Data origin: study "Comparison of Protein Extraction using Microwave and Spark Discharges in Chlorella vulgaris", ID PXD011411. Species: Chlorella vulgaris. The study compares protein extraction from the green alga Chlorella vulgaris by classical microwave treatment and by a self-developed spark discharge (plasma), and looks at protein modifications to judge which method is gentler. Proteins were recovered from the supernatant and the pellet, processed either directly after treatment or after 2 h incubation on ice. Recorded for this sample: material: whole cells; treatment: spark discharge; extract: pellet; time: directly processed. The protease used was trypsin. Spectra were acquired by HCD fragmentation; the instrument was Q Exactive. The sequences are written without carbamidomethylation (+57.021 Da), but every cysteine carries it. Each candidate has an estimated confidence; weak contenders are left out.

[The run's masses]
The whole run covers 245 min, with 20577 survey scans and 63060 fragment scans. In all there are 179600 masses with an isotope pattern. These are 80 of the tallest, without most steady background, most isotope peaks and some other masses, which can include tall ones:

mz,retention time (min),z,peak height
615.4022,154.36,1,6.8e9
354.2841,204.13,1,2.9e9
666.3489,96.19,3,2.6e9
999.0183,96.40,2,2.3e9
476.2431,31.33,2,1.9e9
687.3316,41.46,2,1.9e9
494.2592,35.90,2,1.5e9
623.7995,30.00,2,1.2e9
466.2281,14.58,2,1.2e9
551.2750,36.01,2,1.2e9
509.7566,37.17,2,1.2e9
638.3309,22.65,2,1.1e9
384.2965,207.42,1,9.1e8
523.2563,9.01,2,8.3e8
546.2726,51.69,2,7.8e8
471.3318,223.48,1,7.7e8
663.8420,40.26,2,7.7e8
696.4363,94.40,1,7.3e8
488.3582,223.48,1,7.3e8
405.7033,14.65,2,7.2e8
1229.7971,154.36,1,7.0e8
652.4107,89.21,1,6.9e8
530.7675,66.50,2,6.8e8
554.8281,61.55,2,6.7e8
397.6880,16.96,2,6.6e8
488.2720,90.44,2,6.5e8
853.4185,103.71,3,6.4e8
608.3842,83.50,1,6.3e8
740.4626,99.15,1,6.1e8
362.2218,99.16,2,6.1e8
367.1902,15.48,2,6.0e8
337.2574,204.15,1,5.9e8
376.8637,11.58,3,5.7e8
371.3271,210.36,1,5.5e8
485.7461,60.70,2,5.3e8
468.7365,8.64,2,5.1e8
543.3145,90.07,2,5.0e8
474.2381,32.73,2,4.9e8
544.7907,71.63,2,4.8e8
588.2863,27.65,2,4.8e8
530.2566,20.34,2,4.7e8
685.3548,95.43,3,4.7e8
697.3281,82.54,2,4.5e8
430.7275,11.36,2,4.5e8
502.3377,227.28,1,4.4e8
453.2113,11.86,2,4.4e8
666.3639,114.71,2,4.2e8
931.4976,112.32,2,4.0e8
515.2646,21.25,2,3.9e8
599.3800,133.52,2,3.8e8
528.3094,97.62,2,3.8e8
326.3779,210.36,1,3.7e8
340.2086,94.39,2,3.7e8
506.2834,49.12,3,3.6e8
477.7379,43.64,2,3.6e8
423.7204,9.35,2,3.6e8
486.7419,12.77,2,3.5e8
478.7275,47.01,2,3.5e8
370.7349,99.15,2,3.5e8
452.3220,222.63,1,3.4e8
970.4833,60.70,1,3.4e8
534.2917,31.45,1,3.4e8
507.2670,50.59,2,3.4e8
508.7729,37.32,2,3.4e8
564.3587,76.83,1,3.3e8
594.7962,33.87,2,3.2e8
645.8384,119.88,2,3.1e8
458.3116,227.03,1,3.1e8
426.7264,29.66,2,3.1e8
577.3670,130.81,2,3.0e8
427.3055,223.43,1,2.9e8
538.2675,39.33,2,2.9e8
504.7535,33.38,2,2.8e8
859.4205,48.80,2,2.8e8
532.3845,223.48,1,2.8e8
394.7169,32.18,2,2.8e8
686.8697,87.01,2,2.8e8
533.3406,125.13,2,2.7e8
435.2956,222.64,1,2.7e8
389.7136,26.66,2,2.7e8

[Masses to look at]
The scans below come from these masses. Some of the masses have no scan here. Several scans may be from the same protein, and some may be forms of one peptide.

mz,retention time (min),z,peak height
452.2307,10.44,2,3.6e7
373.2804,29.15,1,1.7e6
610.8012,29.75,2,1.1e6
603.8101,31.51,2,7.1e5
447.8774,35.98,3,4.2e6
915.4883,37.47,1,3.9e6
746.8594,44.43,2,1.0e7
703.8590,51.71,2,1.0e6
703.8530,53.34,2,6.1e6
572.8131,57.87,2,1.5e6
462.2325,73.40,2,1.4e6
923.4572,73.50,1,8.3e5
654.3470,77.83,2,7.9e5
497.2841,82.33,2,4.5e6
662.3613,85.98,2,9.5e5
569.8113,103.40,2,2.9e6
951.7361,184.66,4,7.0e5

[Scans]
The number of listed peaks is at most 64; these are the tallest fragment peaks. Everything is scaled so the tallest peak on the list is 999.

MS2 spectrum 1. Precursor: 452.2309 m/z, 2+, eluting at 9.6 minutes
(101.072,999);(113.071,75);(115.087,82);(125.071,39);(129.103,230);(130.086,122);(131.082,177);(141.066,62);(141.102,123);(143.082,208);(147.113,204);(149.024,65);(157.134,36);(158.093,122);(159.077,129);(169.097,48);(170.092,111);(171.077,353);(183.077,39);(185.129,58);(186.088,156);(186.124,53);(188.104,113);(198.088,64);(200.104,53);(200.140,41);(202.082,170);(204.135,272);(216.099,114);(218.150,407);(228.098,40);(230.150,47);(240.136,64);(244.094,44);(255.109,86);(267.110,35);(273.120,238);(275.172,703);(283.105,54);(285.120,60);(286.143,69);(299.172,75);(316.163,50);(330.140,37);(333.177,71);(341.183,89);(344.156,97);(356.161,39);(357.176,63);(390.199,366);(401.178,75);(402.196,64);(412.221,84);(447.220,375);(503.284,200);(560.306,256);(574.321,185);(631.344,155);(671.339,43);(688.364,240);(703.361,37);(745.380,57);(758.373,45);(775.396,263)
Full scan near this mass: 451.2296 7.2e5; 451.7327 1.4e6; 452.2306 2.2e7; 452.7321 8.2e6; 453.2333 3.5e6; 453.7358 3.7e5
Marked peaks: y4 at 574.321; y5 at 631.344; y6 at 688.364; y7 at 775.396; b2 at 216.099; b3 at 273.120; b4 at 330.140; y1-NH3 at 158.093; y6-NH3 at 671.339; y7-NH3 at 758.373; b2-H2O at 198.088; b3-H2O at 255.109; a1 at 101.072; a2 at 188.104; int. SGG at 202.082
Top hit: QSGGGRWR
Chance of being right: 60%
Other candidates: none of these (prob. 40%)

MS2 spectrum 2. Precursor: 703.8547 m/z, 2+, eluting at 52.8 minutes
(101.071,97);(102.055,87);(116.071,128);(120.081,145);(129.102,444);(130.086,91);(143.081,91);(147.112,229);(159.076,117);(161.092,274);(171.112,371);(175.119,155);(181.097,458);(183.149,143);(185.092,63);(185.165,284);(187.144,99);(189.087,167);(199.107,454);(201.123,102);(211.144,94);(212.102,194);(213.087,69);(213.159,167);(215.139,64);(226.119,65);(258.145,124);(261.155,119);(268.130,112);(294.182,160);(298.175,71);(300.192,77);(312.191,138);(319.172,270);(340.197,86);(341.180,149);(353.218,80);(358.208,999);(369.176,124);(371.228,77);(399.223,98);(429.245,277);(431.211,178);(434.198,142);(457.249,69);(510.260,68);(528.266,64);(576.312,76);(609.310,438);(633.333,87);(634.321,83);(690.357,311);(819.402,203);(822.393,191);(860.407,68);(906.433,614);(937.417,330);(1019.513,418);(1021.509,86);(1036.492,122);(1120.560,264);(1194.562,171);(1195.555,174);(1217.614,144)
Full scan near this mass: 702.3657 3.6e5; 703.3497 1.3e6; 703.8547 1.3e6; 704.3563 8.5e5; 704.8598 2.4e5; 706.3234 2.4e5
Marked peaks: y1 at 175.119; y3 at 319.172; y4 at 434.198; y6 at 634.321; y8 at 822.393; y9 at 937.417; y10 at 1036.492; y12 at 1194.562; b2 at 213.159; b3 at 300.192; b4 at 371.228; b4-H2O at 353.218; a2 at 185.165; y12 M+1 at 1195.555
Top hit: VLSAVDSTTVN[Deamidated]GSR
Chance of being right: 90%

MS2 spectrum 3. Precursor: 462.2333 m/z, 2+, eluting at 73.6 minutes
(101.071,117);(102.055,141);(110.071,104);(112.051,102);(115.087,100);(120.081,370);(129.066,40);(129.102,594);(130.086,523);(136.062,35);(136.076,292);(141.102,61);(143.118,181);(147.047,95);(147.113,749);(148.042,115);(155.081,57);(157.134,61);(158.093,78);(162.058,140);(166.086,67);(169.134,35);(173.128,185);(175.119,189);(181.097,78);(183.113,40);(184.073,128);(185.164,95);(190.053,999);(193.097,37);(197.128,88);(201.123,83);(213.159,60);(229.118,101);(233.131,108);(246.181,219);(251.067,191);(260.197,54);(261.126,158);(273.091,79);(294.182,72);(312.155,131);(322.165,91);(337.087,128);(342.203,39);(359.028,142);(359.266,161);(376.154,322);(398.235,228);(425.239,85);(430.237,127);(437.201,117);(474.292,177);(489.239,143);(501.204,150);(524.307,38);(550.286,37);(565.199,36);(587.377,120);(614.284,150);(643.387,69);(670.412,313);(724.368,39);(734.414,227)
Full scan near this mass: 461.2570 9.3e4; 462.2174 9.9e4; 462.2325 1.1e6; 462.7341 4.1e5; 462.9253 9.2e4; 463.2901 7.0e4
Marked peaks: y1 at 147.113; y2 at 246.181; y3 at 359.266; y4 at 474.292; y5 at 587.377; y6 at 734.414; b1 at 190.053; b2 at 337.087; b4 at 565.199; y1-H2O at 129.102; y1-NH3 at 130.086; y6-CH4SO at 670.412; b2-CH4SO at 273.091; b4-CH4SO at 501.204; b5-CH4SO at 614.284; a1 at 162.058; int. LDL at 342.203; int. M[Oxidation]LD at 376.154; int. M[Oxidation]LDL at 489.239
Top hit: [Acetyl]-M[Oxidation]M[Oxidation]LDLVK
Chance of being right: 99%

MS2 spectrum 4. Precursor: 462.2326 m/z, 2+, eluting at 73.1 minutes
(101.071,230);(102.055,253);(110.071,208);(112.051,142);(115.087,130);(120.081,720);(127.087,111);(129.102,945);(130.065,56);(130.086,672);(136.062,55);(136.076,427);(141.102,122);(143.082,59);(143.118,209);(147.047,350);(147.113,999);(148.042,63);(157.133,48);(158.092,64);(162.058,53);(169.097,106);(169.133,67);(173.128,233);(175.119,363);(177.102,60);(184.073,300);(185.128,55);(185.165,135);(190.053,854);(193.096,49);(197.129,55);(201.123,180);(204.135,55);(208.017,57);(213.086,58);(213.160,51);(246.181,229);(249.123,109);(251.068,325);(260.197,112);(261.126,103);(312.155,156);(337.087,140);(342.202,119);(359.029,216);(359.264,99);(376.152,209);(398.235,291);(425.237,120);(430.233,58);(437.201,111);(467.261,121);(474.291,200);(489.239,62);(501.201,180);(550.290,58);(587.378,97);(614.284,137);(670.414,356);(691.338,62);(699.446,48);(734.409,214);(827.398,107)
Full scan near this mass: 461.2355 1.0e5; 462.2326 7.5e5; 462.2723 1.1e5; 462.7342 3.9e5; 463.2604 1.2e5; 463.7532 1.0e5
The same precursor as scan 3. Recurring here: scan 3's b1, b2, y1, y2, y3, y4, y5 and y6.
Marked peaks: y1 at 147.113; y2 at 246.181; y3 at 359.264; y4 at 474.291; y5 at 587.378; y6 at 734.409; b1 at 190.053; b2 at 337.087; y1-H2O at 129.102; y1-NH3 at 130.086; y6-CH4SO at 670.414; b4-CH4SO at 501.201; b5-CH4SO at 614.284; a1 at 162.058; prec-CH4SO^2 at 430.233; int. LDL at 342.202; int. M[Oxidation]LD at 376.152; int. M[Oxidation]LDL at 489.239
Top hit: [Acetyl]-M[Oxidation]M[Oxidation]LDLVK
Chance of being right: 99%

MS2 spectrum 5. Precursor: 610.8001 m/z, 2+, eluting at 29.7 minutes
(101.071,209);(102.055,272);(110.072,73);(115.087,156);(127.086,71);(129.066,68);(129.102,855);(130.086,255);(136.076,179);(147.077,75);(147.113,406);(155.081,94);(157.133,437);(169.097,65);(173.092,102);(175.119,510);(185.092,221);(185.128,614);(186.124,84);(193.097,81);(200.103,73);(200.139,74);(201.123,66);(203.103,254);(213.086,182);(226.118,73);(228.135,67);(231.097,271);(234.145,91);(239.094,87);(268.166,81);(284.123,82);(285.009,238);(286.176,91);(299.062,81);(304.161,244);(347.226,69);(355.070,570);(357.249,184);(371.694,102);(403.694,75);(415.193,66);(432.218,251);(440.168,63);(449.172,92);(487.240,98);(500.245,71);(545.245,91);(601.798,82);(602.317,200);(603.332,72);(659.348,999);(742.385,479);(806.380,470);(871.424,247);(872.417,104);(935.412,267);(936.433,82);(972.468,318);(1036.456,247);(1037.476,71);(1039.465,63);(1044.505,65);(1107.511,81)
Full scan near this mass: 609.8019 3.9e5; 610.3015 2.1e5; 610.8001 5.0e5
Marked peaks: y1 at 175.119; y2 at 304.161; y3 at 432.218; y5 at 602.317; y6 at 659.348; y7 at 806.380; y7^2 at 403.694; y8 at 935.412; y10 at 1107.511; b2 at 185.128; b3 at 286.176; y3-NH3 at 415.193; y7-CH4SO at 742.385; y7-CH4SO^2 at 371.694; y8-CH4SO at 871.424; y9-CH4SO at 972.468; y10-H2O^2 at 545.245; b3-H2O at 268.166; a2 at 157.133; prec-H2O^2 at 601.798; int. GGL at 228.135; int. ATEM[Oxidation] at 449.172; Imm-Q at 101.071; Imm-E at 102.055
Top hit: LATEM[Oxidation]GGLQER
Chance of being right: 99%

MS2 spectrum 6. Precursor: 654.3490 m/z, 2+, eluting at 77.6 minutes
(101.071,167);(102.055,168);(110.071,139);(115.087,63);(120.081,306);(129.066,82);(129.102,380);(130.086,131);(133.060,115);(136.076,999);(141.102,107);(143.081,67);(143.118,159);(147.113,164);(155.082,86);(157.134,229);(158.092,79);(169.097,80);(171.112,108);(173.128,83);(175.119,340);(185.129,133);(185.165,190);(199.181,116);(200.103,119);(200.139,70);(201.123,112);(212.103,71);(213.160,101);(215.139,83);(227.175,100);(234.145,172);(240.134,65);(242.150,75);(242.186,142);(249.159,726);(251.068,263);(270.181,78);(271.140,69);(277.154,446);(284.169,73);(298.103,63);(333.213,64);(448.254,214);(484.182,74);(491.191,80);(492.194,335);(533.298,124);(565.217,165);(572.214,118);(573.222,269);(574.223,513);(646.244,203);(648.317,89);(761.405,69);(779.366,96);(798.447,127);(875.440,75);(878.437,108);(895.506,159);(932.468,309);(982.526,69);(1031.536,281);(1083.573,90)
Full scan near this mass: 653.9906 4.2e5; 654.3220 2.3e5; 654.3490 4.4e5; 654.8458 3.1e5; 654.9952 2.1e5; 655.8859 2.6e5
Marked peaks: y1 at 147.113; y2 at 234.145; y3 at 333.213; y5 at 533.298; y6 at 648.317; y7 at 761.405; y8 at 875.440; y9 at 932.468; y10 at 1031.536; b2 at 277.154; y1-H2O at 129.102; y1-NH3 at 130.086; a2 at 249.159; int. LVG at 270.181; int. VGN at 271.140; Imm-E at 102.055; Imm-Y at 136.076
Top hit: YLVGNLDEAVSK
Chance of being right: 99%

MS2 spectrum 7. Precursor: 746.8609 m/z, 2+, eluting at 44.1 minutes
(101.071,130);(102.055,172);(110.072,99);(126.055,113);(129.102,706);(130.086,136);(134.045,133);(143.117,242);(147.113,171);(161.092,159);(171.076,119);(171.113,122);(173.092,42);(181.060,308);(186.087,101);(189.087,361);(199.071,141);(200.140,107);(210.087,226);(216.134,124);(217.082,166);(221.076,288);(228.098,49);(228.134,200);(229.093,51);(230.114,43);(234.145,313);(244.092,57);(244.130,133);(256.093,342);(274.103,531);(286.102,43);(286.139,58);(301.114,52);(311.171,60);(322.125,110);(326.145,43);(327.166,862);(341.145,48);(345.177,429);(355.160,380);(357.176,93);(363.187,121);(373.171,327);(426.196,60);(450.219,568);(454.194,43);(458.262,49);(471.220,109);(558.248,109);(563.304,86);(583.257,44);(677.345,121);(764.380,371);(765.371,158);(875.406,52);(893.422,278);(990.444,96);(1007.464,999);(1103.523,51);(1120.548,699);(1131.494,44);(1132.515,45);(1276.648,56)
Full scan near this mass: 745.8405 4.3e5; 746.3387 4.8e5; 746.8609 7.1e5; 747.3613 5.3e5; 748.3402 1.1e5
Marked peaks: y1 at 147.113; y2 at 234.145; y3 at 363.187; y4 at 450.219; y5 at 563.304; y6 at 677.345; y7 at 764.380; y8 at 893.422; y9 at 1007.464; y10 at 1120.548; y12 at 1276.648; b2 at 217.082; b3 at 274.103; b4 at 373.171; y1-H2O at 129.102; y1-NH3 at 130.086; y2-H2O at 216.134; y3-H2O at 345.177; y8-H2O at 875.406; y9-NH3 at 990.444; y10-NH3 at 1103.523; b2-H2O at 199.071; b3-H2O at 256.093; b4-H2O at 355.160; a1 at 102.055; a2 at 189.087; int. IN-CO at 200.140; int. IN at 228.134; int. NE at 244.092; int. SGV at 244.130; int. INE at 357.176
Top hit: ESGVINESNISESK
Chance of being right: 99%

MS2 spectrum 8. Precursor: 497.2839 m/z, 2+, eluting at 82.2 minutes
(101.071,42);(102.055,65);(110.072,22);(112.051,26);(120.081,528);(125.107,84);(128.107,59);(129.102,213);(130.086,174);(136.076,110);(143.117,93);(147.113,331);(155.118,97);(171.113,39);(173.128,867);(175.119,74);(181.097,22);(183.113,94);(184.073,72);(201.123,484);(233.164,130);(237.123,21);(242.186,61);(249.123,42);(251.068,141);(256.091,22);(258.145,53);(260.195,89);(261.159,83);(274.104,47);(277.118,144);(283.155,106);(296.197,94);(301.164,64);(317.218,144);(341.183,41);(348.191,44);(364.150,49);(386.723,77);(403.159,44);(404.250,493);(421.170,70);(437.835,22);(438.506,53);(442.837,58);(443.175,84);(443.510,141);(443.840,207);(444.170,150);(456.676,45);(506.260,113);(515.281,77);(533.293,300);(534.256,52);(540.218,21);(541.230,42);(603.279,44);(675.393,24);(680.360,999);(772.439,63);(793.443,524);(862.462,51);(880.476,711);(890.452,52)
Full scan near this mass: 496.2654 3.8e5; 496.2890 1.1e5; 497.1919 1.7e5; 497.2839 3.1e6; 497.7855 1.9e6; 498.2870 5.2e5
Marked peaks: y1 at 147.113; y2 at 260.195; y3 at 317.218; y4 at 404.250; y5 at 533.293; y6 at 680.360; y7 at 793.443; y8 at 880.476; b2 at 201.123; y1-H2O at 129.102; y1-NH3 at 130.086; y2-H2O at 242.186; y5-H2O at 515.281; y5-H2O^2 at 258.145; y8-H2O at 862.462; b2-H2O at 183.113; b3-H2O at 296.197; a2 at 173.128; int. GI-CO at 143.117; int. GI at 171.113; int. IF-CO at 233.164; int. FE-CO at 249.123; int. ESG-H2O at 256.091; int. IF at 261.159; int. ESG at 274.104; int. FE at 277.118; int. SIF at 348.191; int. FES at 364.150; int. FESG at 421.170; Imm-E at 102.055; Imm-F at 120.081
Top hit: LSIFESGIK
Chance of being right: 99%

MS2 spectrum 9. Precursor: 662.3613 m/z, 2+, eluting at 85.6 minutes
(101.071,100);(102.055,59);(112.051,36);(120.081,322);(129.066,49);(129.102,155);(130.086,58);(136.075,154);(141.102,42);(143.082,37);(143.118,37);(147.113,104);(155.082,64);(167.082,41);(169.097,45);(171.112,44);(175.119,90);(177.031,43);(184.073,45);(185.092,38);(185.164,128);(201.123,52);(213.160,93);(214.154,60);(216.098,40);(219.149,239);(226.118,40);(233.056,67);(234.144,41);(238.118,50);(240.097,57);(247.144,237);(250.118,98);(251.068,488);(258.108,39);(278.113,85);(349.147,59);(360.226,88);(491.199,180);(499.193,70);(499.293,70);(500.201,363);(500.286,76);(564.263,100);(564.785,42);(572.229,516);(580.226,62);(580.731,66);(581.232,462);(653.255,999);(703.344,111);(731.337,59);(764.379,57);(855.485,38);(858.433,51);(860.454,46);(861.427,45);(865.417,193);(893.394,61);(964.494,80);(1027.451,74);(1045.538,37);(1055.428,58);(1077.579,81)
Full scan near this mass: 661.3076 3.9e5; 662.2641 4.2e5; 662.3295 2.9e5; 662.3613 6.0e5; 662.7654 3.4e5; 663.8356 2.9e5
Marked peaks: y1 at 147.113; y2 at 234.144; y6 at 564.263; y8 at 764.379; y10 at 964.494; y11 at 1077.579; b2 at 247.144; b3 at 360.226; y1-H2O at 129.102; y1-NH3 at 130.086; a2 at 219.149; int. GTG at 216.098; Imm-F at 120.081
Top hit: FVLVTSIGTGDSK
Chance of being right: 99%

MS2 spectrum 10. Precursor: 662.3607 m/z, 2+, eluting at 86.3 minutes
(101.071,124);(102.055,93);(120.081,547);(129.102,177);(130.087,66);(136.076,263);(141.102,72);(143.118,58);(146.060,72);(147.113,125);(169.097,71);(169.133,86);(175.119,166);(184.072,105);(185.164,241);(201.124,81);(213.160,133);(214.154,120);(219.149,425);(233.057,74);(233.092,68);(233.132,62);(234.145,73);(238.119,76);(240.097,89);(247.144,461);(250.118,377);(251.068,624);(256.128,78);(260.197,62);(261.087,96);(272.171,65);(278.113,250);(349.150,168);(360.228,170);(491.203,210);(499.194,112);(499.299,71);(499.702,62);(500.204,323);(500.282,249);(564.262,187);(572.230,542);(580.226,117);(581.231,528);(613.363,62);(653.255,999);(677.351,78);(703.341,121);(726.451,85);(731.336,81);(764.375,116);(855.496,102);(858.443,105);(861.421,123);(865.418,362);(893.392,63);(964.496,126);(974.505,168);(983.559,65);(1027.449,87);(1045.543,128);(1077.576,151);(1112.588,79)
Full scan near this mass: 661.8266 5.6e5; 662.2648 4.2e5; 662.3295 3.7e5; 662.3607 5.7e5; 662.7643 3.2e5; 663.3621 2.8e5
Same precursor as scan 9. Recurring here: that scan's b2, b3, y1, y2, y6, y8, y10 and y11.
Marked peaks: y1 at 147.113; y2 at 234.145; y6 at 564.262; y7 at 677.351; y8 at 764.375; y9 at 865.418; y10 at 964.496; y11 at 1077.576; b2 at 247.144; b3 at 360.228; y1-H2O at 129.102; y1-NH3 at 130.087; a2 at 219.149; Imm-F at 120.081
Top hit: FVLVTSIGTGDSK
Chance of being right: 99%

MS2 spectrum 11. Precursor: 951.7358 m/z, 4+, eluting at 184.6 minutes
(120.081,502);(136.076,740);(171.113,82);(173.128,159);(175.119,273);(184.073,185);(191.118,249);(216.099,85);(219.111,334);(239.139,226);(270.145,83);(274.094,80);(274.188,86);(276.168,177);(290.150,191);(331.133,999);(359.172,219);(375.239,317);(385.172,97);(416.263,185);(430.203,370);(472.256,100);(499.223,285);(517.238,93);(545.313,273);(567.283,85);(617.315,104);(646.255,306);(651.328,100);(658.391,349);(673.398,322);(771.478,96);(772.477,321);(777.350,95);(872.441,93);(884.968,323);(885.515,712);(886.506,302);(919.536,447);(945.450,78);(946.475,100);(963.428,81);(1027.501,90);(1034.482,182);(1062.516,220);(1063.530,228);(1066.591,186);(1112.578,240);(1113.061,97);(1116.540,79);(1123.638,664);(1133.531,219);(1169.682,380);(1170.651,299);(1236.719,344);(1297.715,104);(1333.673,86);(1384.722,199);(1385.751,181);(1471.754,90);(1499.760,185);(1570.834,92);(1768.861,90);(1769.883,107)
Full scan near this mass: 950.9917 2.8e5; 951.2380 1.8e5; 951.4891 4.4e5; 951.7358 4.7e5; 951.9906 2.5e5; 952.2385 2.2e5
Marked peaks: y1 at 175.119; y2 at 274.188; y4 at 416.263; y5 at 545.313; y6 at 658.391; y7 at 771.478; y8 at 885.515; y11 at 1169.682; y12 at 1297.715; y14 at 1499.760; y15 at 1570.834; y17^2 at 884.968; y28^2 at 1384.722; b2 at 219.111; b3 at 290.150; b10 at 963.428; b11 at 1034.482; b12 at 1133.531; b4-H2O at 359.172; b5-H2O at 472.256; a2 at 191.118; int. GGT at 216.099; int. PTA at 270.145; int. ADPT at 385.172; Imm-F at 120.081; y7 M+1 at 772.477
Top hit: AFASISDGVDAVVSTLGGTVADPTADSQGNINLIEAAVR via the M+2 peak
Chance of being right: 90%

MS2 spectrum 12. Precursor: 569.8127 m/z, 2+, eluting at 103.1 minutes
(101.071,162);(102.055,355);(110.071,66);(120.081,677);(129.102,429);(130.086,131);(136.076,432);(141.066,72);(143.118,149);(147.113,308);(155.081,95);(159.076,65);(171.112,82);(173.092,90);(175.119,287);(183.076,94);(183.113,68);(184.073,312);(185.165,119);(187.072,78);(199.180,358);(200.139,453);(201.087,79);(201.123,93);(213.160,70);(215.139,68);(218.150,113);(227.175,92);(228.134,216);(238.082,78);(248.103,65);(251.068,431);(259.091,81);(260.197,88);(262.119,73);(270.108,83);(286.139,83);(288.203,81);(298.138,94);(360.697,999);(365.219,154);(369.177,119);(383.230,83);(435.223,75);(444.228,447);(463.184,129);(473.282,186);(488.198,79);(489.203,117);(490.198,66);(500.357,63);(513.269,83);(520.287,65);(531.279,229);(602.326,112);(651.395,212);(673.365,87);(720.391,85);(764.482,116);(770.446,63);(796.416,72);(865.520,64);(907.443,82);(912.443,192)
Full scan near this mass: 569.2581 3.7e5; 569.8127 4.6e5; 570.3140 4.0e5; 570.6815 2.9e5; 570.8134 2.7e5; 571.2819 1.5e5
Marked peaks: y1 at 147.113; y7 at 912.443; y8^2 at 513.269; b2 at 227.175; y1-H2O at 129.102; y1-NH3 at 130.086; a2 at 199.180; Imm-E at 102.055; Imm-F at 120.081
Top hit: IIEEFFNVK
Chance of being right: 90%

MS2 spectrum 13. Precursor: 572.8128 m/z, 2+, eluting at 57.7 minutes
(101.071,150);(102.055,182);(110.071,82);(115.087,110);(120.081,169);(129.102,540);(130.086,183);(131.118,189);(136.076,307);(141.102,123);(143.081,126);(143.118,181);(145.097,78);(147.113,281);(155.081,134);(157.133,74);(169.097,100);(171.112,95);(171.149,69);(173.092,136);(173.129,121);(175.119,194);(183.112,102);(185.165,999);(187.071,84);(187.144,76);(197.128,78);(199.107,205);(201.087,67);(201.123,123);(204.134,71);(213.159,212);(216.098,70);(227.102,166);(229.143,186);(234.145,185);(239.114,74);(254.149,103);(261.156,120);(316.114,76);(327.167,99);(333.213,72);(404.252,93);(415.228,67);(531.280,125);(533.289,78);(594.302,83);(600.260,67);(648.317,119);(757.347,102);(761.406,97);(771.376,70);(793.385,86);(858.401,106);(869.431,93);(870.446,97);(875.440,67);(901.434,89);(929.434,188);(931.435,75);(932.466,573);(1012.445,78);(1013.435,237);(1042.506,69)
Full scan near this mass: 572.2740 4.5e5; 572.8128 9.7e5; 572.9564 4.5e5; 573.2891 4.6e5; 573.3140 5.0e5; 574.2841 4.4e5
Relative to scan 6, this peptide measures about 163.07 Da lighter. The peaks in common include scan 6's y1, y2, y3, y5, y6, y7, y8 and y9.
Marked peaks: y1 at 147.113; y2 at 234.145; y3 at 333.213; y4 at 404.252; y5 at 533.289; y6 at 648.317; y7 at 761.406; y8 at 875.440; y9 at 932.466; b2 at 213.159; y1-H2O at 129.102; y1-NH3 at 130.086; a2 at 185.165; int. DEA at 316.114; Imm-E at 102.055
Top hit: LVGNLDEAVSK
Chance of being right: 99%

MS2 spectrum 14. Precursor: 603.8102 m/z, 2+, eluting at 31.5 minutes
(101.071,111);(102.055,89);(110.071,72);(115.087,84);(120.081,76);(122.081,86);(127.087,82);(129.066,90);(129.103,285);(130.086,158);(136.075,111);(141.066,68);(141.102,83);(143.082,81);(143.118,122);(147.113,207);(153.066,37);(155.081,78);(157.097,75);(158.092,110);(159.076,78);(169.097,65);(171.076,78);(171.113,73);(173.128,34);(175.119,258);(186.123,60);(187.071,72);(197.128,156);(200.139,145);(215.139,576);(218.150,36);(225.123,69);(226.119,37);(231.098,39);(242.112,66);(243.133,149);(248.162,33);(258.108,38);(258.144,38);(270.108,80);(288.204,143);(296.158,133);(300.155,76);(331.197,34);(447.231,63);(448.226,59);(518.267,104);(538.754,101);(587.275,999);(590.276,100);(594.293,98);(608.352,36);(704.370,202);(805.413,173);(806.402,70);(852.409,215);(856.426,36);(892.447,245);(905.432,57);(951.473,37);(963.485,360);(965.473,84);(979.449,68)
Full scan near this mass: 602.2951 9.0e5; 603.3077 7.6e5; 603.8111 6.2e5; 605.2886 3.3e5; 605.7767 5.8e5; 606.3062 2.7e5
Marked peaks: y1 at 175.119; y4 at 447.231; y5 at 518.267; y7 at 704.370; y8 at 805.413; y9 at 892.447; y10 at 963.485; b2 at 243.133; y1-NH3 at 158.092; b2-H2O at 225.123; b3-H2O at 296.158; a1 at 102.055; a2 at 215.139; int. VSA at 258.144
Top hit: EIASTVSASANR via the M+1 peak
Chance of being right: 99%

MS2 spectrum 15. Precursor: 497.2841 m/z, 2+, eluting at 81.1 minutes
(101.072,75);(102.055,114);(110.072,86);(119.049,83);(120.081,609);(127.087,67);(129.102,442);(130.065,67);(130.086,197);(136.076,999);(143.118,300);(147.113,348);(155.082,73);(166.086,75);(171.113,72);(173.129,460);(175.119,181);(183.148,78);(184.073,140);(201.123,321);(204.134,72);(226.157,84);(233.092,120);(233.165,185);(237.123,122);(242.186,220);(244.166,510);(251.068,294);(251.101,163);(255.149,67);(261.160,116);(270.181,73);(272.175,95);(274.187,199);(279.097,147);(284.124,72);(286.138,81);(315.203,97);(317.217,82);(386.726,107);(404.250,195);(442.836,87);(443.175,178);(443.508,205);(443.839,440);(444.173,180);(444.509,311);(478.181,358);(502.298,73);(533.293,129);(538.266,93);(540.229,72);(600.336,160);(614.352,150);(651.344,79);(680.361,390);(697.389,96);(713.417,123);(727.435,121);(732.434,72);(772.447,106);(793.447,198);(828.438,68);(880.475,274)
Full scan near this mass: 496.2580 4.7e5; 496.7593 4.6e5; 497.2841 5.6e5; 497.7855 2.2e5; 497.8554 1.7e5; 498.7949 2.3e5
The same precursor as scan 8. The peaks in common include scan 8's b2, y1, y3, y4, y5, y6, y7 and y8.
Marked peaks: y1 at 147.113; y3 at 317.217; y4 at 404.250; y5 at 533.293; y6 at 680.361; y7 at 793.447; y8 at 880.475; b2 at 201.123; y1-H2O at 129.102; y1-NH3 at 130.086; y2-H2O at 242.186; a2 at 173.129; Imm-E at 102.055; Imm-F at 120.081
Top hit: LSIFESGIK
Chance of being right: 99%

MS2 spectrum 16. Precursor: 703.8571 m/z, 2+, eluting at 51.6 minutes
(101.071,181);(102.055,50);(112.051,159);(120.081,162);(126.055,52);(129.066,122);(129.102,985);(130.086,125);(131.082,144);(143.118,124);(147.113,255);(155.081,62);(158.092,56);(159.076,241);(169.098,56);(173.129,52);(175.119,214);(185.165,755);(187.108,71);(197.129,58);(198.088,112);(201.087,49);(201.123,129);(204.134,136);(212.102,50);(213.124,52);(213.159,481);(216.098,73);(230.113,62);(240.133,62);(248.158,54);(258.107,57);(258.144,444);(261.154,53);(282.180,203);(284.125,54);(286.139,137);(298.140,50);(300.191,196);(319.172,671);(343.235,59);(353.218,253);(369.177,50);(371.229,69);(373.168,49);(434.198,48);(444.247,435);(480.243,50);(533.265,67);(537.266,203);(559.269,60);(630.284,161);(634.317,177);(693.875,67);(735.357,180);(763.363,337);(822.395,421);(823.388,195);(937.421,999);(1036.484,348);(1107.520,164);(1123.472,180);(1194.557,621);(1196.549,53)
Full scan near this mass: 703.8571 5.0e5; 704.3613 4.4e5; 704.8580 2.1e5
The same precursor as scan 2. Shared peaks include scan 2's y1, y3, y4, y6, y8, y9, y10 and y12.
Marked peaks: y1 at 175.119; y3 at 319.172; y4 at 434.198; y5 at 533.265; y6 at 634.317; y7 at 735.357; y8 at 822.395; y9 at 937.421; y10 at 1036.484; y11 at 1107.520; y12 at 1194.557; b2 at 213.159; b3 at 300.191; b4 at 371.229; y1-NH3 at 158.092; b3-H2O at 282.180; b4-H2O at 353.218; a2 at 185.165; a4 at 343.235; int. SA-CO at 131.082; int. SA at 159.076; int. LS-CO at 173.129; int. LS at 201.123; int. SAV-H2O at 240.133; int. SAV at 258.144; int. AVD at 286.139; int. SAVD at 373.168
Top hit: VLSAVDSTTVN[Deamidated]GSR
Chance of being right: 99%

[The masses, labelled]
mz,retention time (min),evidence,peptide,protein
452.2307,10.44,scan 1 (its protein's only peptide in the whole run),QSGGGRWR (uncertain),"Uncharacterized protein (A0A9D4YYY2), if the peptide is right (rests on one peptide)"
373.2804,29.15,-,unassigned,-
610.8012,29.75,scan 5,LATEM[Oxidation]GGLQER,atpB
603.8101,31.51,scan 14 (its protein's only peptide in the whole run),EIASTVSASANR via the M+1 peak,Prohibitin (A0A9D4Z310) (rests on one peptide)
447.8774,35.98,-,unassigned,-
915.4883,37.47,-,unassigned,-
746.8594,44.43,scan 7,ESGVINESNISESK,atpB
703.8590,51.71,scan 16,VLSAVDSTTVN[Deamidated]GSR,NAD(P)-binding domain-containing protein (A0A9D4YZE6)
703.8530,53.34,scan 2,VLSAVDSTTVN[Deamidated]GSR,NAD(P)-binding domain-containing protein (A0A9D4YZE6)
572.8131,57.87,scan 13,LVGNLDEAVSK,atpB
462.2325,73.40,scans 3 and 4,[Acetyl]-M[Oxidation]M[Oxidation]LDLVK,rpl23
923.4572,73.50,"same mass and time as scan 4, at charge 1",[Acetyl]-M[Oxidation]M[Oxidation]LDLVK,rpl23
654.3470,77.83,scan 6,YLVGNLDEAVSK,atpB
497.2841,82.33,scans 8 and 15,LSIFESGIK,atpB
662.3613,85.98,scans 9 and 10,FVLVTSIGTGDSK,NAD(P)-binding domain-containing protein (A0A9D4YZE6)
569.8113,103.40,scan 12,IIEEFFNVK,rpl23
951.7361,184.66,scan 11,AFASISDGVDAVVSTLGGTVADPTADSQGNINLIEAAVR via the M+2 peak,NAD(P)-binding domain-containing protein (A0A9D4YZE6)

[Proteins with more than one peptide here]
- Scans 2, 9, 10, 11 and 16: 3 peptides of NAD(P)-binding domain-containing protein (D9Q98_002574, A0A9D4YZE6). These scans cover residues 95-133, 139-151 and 236-249 of its 255 residues.
- Scans 3, 4 and 12: 2 peptides of Large ribosomal subunit protein uL23c (rpl23, P56368). These scans cover residues 1-7 and 41-49 of its 86 residues.
- Scans 5, 6, 7, 8, 13 and 15: 5 peptides of ATP synthase subunit beta, chloroplastic (atpB, P32978). These scans cover residues 136-144, 208-221, 292-302 and 465-476 of its 481 residues.